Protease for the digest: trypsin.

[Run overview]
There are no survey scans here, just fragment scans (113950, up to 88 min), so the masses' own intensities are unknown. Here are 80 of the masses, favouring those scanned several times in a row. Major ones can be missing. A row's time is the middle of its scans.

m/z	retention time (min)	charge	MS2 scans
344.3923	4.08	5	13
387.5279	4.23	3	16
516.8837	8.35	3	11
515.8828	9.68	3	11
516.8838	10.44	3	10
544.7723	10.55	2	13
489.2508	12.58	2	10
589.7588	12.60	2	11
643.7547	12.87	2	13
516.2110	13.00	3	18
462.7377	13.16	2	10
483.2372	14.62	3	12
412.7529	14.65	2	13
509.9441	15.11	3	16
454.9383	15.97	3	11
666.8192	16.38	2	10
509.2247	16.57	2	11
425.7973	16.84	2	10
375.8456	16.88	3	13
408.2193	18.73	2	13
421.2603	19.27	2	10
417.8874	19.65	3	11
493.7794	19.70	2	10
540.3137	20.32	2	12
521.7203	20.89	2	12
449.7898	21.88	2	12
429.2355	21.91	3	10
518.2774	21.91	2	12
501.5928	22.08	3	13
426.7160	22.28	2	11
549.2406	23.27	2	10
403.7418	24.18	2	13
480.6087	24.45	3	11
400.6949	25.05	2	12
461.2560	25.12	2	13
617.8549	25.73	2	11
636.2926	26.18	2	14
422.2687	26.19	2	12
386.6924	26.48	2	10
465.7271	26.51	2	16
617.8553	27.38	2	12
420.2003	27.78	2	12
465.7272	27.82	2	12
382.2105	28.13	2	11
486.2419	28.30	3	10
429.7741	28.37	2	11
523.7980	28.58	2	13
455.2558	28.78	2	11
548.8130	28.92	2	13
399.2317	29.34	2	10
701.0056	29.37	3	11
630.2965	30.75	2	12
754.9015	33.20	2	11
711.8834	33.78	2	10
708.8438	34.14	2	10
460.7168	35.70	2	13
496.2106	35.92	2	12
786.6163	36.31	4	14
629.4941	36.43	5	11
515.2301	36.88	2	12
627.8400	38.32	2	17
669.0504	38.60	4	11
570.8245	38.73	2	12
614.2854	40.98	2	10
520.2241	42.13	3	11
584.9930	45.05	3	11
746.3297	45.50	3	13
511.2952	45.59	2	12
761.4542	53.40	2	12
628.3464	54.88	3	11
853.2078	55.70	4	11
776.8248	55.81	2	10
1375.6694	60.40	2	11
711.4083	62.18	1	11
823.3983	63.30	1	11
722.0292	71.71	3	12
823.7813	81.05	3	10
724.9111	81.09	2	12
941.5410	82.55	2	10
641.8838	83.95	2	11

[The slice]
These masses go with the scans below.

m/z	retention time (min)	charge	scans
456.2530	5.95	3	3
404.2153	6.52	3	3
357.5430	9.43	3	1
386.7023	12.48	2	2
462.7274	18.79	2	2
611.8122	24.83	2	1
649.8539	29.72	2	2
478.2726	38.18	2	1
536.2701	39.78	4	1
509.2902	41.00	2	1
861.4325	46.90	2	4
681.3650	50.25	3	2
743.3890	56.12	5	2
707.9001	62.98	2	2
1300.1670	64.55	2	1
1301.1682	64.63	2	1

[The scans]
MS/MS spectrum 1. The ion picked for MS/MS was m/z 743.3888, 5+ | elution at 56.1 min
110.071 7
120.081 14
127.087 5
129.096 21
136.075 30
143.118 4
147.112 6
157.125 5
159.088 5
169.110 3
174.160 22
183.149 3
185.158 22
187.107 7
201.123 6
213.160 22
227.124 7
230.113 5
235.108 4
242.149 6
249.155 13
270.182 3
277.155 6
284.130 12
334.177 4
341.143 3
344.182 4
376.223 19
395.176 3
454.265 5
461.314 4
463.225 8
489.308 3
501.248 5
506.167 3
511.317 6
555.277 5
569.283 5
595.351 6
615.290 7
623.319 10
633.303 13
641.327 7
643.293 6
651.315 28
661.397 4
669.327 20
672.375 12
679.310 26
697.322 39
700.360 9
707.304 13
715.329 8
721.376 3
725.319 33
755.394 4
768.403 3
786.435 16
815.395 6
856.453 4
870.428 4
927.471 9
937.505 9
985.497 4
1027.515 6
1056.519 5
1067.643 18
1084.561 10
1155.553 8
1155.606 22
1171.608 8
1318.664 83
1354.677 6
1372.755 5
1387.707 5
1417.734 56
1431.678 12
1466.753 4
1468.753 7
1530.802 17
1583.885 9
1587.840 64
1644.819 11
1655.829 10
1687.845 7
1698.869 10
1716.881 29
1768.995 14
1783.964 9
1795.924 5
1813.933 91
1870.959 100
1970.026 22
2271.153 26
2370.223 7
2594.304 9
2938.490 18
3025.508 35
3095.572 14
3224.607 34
Marked peaks: y17 1870.959, y16 1813.933, y11 1318.664, y14 1587.840, y12 1417.734, y29 3025.508, y32 3224.607, imm(Y) 136.075, y15 1716.881, y21 2271.153, y18 1970.026, y10 1155.606, b2 213.160, b3 376.223, y28 2938.490, imm(F) 120.081, b17 1644.819, y15-H2O 1698.869, y9 1084.561, y12-H2O²⁺ 700.360, y26³⁺ 927.471, y24 2594.304, int SV 187.107, imm(H) 110.071, y22 2370.223, int LY 277.155, int LGA 242.149, int AAS 230.113, y16-H2O 1795.924, y8 985.497, int YA 235.108, y7 856.453, a4 461.314, int YLG 334.177, b4 489.308, int GPEG 341.143, int GLV 270.182
Potential peptides: {"VLYLGAASGTSVSHVSDVVGPEGLVYAVEFSHRPGR": "99%"}

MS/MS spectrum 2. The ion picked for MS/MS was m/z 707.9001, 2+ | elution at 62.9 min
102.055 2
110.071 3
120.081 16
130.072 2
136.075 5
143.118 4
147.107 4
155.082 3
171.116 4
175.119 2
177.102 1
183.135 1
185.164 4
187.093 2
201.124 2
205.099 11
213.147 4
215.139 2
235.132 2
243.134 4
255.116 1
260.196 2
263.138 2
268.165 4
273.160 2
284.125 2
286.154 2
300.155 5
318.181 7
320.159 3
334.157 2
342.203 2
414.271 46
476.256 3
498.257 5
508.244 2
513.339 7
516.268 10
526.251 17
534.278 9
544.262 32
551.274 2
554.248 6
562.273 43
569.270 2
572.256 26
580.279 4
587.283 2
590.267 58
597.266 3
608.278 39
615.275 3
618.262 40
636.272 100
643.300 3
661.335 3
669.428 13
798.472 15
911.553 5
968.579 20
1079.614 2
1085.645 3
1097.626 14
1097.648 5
Marked peaks: y4 414.271, y10 968.579, imm(F) 120.081, y8 798.472, y11 1097.626, y7 669.428, b2 205.099, y5 513.339, b3 318.181, y9 911.553, int GLE 300.155, int PGI 268.165, imm(E) 102.055, y11-H2O 1079.614, y2 260.196, a2 177.102
Potential peptides: {"FGLEGLEGVVPGIK": "99%"}

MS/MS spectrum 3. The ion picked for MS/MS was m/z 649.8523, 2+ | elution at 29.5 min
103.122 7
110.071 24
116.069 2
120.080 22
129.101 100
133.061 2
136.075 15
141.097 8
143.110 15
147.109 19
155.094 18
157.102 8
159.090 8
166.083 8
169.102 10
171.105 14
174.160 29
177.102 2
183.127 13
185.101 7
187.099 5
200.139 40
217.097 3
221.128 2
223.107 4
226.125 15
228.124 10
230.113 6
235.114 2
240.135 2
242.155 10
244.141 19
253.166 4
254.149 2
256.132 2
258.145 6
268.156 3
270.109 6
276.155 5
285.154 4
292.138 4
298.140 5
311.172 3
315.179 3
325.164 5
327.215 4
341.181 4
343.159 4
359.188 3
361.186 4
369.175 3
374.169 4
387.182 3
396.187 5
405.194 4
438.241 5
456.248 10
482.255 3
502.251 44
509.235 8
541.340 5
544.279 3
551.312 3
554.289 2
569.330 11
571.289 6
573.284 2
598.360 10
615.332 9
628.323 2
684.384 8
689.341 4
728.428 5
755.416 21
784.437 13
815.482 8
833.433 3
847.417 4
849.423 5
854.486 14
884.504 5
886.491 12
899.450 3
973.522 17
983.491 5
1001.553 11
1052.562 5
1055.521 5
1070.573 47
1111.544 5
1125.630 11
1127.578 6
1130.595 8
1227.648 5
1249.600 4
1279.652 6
Marked peaks: y1-H2O 129.101, y10 1070.573, y4 502.251, a2 200.139, y9 973.522, y8 886.491, int PSGTLI 569.330, int PSGTL 456.248, y5 615.332, y2-H2O 258.145, y2 276.155, y6 728.428, y10-H2O 1052.562, int PSGT 343.159, y3 405.194, y3-H2O 387.182
Potential peptides: {"NLPSGTLIPEEK picked at isotope +1": "98%"}

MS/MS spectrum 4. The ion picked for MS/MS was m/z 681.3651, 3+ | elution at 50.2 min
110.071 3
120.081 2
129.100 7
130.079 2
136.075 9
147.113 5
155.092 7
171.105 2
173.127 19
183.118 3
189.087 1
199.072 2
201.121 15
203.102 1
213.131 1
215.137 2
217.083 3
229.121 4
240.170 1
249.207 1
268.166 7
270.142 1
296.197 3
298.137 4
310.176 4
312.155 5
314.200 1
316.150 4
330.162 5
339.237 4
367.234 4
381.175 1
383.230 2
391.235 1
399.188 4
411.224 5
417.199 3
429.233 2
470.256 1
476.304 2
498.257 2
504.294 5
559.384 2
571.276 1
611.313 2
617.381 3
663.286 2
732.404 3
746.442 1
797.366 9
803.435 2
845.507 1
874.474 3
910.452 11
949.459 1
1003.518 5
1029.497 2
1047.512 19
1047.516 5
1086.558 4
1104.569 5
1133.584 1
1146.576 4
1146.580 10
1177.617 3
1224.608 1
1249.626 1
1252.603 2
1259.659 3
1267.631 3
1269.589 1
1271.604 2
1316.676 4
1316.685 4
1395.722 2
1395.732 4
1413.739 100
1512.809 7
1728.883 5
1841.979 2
Marked peaks: y13 1413.739, a2 173.127, y9 1047.512, b2 201.121, y8 910.452, y10 1146.580, y7 797.366, imm(Y) 136.075, int PGI 268.166, y14 1512.809, y3 411.224, int PGIVH 504.294, y1 147.113, y16 1728.883, int SLD 316.150, int LD 229.121, y7²⁺ 399.188, y12 1316.685, int VPGI 367.234, y2 310.176, int DT 217.083, int PGIVHI 617.381, int SLDT 417.199, y11 1259.659, b3-H2O 296.197, imm(H) 110.071, int DT-H2O 199.072, b4 429.233, y17 1841.979, y13-H2O 1395.722, y9-H2O 1029.497, int DT-CO 189.087
Potential peptides: {"LSLDTVPGIVHIDAAETYK": "99%"}

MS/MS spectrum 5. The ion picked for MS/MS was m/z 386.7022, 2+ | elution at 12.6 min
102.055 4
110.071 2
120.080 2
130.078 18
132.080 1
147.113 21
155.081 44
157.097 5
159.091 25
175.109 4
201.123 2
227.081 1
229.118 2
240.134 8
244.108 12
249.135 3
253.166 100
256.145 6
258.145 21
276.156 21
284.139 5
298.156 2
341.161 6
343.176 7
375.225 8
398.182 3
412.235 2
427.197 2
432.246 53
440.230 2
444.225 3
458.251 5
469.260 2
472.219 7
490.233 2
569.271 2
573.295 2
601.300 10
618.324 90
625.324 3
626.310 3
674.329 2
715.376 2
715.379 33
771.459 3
Marked peaks: y5 618.324, y4 432.246, b2 155.081, imm(W) 159.091, y2 276.156, y2-H2O 258.145, y1 147.113, int WG 244.108, y5-NH3 601.300, y3 375.225, int WGV 343.176, int WGVE 472.219, int PW-CO 256.145, b3 341.161, int PW 284.139, int GV 157.097, imm(E) 102.055, b4 398.182, int PWGV 440.230, int VE 229.118, int PWGVE 569.271, int VE-CO 201.123, y6 715.376
Potential peptides: {"GPWGVEK": "99%"}

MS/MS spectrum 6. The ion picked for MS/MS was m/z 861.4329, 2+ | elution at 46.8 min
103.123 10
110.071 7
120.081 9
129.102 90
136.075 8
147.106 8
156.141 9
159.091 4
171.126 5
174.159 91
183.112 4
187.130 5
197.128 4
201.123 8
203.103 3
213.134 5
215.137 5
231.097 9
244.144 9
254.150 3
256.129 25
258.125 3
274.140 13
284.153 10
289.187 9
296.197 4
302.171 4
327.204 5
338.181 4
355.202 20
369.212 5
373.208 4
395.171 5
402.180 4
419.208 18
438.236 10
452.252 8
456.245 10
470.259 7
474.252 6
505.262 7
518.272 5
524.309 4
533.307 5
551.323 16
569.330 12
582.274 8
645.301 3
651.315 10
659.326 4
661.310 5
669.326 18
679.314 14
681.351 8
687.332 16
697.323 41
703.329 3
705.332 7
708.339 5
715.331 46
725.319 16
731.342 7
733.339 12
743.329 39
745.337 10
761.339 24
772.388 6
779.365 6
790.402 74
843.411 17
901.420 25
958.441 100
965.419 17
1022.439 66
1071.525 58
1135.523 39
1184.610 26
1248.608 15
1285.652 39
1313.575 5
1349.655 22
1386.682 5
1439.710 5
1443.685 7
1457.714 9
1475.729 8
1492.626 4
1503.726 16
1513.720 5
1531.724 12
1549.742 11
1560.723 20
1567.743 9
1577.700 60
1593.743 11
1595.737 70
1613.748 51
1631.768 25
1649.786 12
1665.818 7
Marked peaks: y8-CH4SO 958.441, y8 1022.439, y9-CH4SO 1071.525, b12-H2O 1285.652, y9 1135.523, y10-CH4SO 1184.610, b3-H2O 256.129, y7-CH4SO 901.420, y11 1349.655, y3 419.208, y7 965.419, y10 1248.608, b3 274.140, b6-H2O 569.330, y5 745.337, b5-H2O 456.245, imm(Y) 136.075, y4 582.274, b5 474.252, y4-CH4SO 518.272, int TVT 302.171, y3-NH3 402.180, b4 373.208
Potential peptides: {"TATVTLLGGYYYPM[Oxidation]R": "75%", "TATVTLLGGYYYP[Oxidation]MR": "20%"}

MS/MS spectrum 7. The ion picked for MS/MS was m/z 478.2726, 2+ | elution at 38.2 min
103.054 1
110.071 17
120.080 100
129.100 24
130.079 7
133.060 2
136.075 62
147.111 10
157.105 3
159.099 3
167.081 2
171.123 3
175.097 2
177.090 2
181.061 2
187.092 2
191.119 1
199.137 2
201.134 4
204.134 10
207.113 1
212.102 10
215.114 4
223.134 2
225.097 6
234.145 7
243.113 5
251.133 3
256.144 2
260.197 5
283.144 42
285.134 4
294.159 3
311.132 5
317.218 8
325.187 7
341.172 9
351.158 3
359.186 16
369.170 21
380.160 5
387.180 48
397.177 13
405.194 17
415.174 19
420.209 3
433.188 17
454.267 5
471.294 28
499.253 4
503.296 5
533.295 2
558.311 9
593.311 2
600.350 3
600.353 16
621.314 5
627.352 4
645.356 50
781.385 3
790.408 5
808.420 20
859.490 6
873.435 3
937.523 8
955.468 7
Marked peaks: y1-H2O 129.100, y1 147.111, y2 204.134, y3 317.218, b2-H2O 225.097, y4 503.296, b5-H2O 621.314, a2 215.114, y5 600.350
Potential peptides: {"QNLPWLGK": "90%"}

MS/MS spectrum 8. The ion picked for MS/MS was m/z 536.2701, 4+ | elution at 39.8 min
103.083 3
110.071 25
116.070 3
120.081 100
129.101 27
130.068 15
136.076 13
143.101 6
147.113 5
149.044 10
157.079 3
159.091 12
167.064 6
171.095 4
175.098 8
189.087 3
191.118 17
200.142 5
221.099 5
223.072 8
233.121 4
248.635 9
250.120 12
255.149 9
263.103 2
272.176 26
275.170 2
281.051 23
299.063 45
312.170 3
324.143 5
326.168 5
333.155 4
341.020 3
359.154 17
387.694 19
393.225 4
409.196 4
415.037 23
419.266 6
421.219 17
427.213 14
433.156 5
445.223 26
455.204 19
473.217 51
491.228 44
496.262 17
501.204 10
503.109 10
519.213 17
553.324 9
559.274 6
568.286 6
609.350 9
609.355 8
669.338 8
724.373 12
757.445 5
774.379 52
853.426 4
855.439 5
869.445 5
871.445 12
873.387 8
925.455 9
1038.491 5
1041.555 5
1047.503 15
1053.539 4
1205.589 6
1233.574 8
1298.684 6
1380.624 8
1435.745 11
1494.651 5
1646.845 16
Marked peaks: imm(F) 120.081, y2 272.176, imm(H) 110.071, y4 496.262, a2 191.118, y15 1646.845, y7-H2O²⁺ 427.213, imm(Y) 136.076, y6 724.373, y7 871.445, y13 1435.745, y5 609.350, y2-NH3 255.149, y4²⁺ 248.635, y12 1298.684, y9 1041.555, b3 333.155, y7-H2O 853.426
Potential peptides: {"FANYPNHSGLGLFDIHSPR": "99%"}

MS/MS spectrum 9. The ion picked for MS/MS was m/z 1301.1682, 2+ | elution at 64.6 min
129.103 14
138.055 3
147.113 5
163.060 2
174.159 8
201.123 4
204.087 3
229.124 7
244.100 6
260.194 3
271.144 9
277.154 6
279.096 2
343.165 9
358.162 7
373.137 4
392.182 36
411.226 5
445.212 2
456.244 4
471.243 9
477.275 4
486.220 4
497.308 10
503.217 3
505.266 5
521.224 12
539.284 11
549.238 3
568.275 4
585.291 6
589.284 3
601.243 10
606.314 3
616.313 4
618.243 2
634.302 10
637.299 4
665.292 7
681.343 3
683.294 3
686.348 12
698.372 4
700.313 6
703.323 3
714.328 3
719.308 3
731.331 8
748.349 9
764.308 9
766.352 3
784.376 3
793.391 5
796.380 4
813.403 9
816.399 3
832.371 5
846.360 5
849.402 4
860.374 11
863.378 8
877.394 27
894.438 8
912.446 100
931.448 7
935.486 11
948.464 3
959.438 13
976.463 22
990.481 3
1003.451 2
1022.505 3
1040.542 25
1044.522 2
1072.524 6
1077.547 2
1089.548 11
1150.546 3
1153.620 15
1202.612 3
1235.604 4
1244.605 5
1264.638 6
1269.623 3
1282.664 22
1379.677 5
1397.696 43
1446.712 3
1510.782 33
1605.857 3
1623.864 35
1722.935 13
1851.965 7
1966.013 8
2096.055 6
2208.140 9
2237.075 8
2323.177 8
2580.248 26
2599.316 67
Marked peaks: y8 912.446, p 2599.316, y12 1397.696, b3 392.182, y14 1623.864, y13 1510.782, b7 877.394, y9 1040.542, b8 976.463, y11 1282.664, y10 1153.620, y1-H2O 129.103, b8-NH3 959.438, y15 1722.935, y6 686.348, int YDLE 521.224, b7-NH3 860.374, b9 1089.548, y5 539.284, b5 634.302, b6 748.349, int LIDE 471.243, y19 2208.140, b6-NH3 731.331, y17 1966.013, y8-H2O 894.438, y20 2323.177, int DLE 358.162, int PEFAGY 665.292, y16 1851.965, b9-NH3 1072.524, b2 277.154, y12-H2O 1379.677, b4 505.266, y3 411.226, y1 147.113, int LENE 486.220, int NEVL 456.244, int ENE 373.137, a7 849.402, y14-H2O 1605.857, b17-NH3²⁺ 1022.505, b12 1446.712, a8 948.464, a5 606.314, int YD 279.096, int PEFA 445.212
Potential peptides: {"IYDLENEVLIDELKPEFAGYTK picked at isotope +2": "99%"}

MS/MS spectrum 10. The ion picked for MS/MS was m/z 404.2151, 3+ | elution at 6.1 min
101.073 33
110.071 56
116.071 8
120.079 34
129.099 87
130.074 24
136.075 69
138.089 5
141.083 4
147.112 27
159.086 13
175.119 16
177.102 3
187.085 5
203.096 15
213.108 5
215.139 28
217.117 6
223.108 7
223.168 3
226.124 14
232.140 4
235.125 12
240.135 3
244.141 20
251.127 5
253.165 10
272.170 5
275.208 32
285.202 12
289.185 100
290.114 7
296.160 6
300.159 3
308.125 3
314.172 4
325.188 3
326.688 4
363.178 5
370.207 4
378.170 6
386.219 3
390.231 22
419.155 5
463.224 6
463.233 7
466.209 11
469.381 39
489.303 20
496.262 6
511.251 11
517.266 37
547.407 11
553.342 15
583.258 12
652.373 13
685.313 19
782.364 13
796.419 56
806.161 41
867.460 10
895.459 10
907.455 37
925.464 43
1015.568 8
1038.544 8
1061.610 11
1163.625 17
Marked peaks: imm(Y) 136.075, y7 796.419, y8 925.464, y8-H2O 907.455, y2 275.208, y1 147.112, y3 390.231, y4 489.303, y5 652.373, y9 1038.544, y8²⁺ 463.233, int GSY-H2O 290.114, int AIE-H2O 296.160, y6²⁺ 370.207, y5²⁺ 326.688, int AIE 314.172, int GSY 308.125
Potential peptides: {"TAIEGSYVDKK": "99%"}

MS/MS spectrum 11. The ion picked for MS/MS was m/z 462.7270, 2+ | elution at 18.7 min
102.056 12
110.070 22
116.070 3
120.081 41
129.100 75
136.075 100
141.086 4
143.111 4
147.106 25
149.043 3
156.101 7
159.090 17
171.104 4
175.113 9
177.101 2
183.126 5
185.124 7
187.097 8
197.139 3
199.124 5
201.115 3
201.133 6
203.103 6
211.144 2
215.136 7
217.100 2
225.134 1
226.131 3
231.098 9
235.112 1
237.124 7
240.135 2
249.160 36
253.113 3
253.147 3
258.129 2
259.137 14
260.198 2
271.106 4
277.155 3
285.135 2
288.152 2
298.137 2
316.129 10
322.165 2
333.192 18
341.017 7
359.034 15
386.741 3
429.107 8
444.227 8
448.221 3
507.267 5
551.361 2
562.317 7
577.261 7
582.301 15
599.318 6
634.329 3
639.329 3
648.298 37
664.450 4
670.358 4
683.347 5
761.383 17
Marked peaks: imm(Y) 136.075, y5 648.298, a2 249.160, y2 333.192, y6 761.383, imm(W) 159.090, imm(E) 102.056, y3-H2O 444.227, y4 577.261, b2 277.155
Potential peptides: {"YLADEWK": "90%"}

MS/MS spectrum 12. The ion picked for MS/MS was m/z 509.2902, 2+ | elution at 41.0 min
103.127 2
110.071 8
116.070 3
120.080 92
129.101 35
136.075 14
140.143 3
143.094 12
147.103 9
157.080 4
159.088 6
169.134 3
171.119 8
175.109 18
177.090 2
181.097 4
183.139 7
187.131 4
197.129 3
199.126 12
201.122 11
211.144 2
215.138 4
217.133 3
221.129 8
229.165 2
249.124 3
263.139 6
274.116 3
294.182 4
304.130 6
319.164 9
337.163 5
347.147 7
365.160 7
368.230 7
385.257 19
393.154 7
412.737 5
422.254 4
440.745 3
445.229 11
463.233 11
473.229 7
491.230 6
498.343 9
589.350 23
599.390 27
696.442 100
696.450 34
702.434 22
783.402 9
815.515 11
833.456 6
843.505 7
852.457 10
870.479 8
Marked peaks: y6 696.442, imm(F) 120.080, y5 599.390, y3 385.257, y4 498.343, y3-NH3 368.230, y7 843.505, b3-H2O 304.130, int TI 215.138, y7²⁺ 422.254, int TI-H2O 197.129, int IP 211.144
Potential peptides: {"SSFPTIPLR": "90%"}

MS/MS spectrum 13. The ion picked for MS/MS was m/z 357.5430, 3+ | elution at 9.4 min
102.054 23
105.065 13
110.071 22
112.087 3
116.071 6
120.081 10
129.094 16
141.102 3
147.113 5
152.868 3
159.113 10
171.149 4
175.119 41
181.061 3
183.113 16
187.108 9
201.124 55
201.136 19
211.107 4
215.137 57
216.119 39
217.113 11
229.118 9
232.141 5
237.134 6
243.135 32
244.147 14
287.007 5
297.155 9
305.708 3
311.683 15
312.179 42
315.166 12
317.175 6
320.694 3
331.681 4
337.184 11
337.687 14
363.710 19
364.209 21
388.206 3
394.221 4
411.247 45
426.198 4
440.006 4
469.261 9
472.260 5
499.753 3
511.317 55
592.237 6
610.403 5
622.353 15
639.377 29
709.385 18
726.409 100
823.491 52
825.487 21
Marked peaks: none made
Potential peptides: none found

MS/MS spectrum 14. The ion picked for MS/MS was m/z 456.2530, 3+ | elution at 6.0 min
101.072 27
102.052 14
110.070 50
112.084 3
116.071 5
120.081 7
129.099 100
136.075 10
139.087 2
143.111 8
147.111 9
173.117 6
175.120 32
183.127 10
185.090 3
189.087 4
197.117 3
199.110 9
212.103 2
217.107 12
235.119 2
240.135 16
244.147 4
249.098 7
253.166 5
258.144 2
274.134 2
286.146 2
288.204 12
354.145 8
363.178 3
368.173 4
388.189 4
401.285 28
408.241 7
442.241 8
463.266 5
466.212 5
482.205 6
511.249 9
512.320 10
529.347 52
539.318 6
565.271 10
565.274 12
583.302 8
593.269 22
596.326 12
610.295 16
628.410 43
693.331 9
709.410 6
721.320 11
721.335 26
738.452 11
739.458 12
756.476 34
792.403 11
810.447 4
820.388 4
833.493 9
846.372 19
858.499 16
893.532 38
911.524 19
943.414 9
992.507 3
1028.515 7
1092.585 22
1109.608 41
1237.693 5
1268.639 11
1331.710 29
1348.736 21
Marked peaks: y4 529.347, imm(H) 110.070, y5 628.410, y9 1109.608, y7 893.532, y6 756.476, y1 175.120, y3 401.285, imm(Q) 101.072, b5-H2O 593.269, y9-NH3 1092.585, b2-H2O 240.135, y2 288.204, y6-NH3 739.458, b6-H2O 721.320, y4-NH3 512.320, y10 1237.693, b7-H2O 820.388, b2 258.144
Potential peptides: {"EKSEHQVQLIR": "99%"}

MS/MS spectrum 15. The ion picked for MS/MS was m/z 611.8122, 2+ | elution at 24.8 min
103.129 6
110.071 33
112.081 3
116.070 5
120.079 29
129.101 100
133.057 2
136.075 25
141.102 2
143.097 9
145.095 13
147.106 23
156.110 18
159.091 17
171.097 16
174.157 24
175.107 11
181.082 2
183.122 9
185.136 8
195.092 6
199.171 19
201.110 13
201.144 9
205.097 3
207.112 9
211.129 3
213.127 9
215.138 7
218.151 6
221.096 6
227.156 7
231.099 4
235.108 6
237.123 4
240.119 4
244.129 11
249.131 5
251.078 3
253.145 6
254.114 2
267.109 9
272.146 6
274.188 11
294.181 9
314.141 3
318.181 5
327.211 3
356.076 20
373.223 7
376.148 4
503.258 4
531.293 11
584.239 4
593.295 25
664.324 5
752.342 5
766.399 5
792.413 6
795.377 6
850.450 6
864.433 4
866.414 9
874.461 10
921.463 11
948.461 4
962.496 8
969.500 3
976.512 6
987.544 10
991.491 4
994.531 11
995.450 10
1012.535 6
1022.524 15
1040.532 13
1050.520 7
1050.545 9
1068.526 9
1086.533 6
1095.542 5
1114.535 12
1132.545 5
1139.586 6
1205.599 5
Marked peaks: imm(Y) 136.075, y5 593.295, y9 995.450, y8 866.414, y2 218.151, y7 795.377, y6 664.324
Potential peptides: {"LIEAMAPYDAK picked at isotope +1": "90%"}

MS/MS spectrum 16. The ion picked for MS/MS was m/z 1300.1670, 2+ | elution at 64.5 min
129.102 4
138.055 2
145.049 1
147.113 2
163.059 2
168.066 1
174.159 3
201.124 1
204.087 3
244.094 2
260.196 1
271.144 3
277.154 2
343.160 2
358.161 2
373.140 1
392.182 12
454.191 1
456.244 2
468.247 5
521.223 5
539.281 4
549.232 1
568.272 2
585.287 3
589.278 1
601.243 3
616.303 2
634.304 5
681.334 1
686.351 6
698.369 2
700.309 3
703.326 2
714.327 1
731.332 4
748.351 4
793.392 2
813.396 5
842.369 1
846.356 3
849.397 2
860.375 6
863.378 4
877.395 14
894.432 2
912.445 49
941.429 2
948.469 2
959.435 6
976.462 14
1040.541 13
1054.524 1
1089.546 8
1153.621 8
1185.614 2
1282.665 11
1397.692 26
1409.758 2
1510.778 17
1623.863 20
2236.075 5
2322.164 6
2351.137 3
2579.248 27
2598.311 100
Marked peaks: y8 912.445, y12 1397.692, y14 1623.863, y13 1510.778, b8 976.462, b7 877.395, y9 1040.541, b3 392.182, y11 1282.665, y10 1153.621, b9 1089.546, b8-NH3 959.435, b7-NH3 860.375, y6 686.351, y4 468.247, int YDLE 521.223, b5 634.304, b6 748.351, y5 539.281, y1-H2O 129.102, b6-NH3 731.332, y8-H2O 894.432, int NEV 343.160, int DLE 358.161, b10-NH3 1185.614, a8 948.469, int EN 244.094, a7 849.397, int NEVL 456.244, b5-H2O 616.303, y1 147.113, b2 277.154
Potential peptides: {"IYDLENEVLIDELKPEFAGYTK": "98%"}

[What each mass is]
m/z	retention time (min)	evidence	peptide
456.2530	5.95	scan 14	EKSEHQVQLIR
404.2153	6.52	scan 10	TAIEGSYVDKK
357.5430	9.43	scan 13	no label
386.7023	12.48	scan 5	GPWGVEK
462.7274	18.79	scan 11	YLADEWK
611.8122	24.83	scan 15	LIEAMAPYDAK picked at isotope +1
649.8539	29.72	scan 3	NLPSGTLIPEEK picked at isotope +1
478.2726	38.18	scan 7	QNLPWLGK
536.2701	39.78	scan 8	FANYPNHSGLGLFDIHSPR
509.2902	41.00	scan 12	SSFPTIPLR
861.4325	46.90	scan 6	TATVTLLGGYYYPM[Oxidation]R (site uncertain)
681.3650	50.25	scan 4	LSLDTVPGIVHIDAAETYK
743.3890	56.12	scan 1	VLYLGAASGTSVSHVSDVVGPEGLVYAVEFSHRPGR
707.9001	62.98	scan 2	FGLEGLEGVVPGIK
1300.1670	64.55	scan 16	IYDLENEVLIDELKPEFAGYTK
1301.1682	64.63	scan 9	IYDLENEVLIDELKPEFAGYTK picked at isotope +2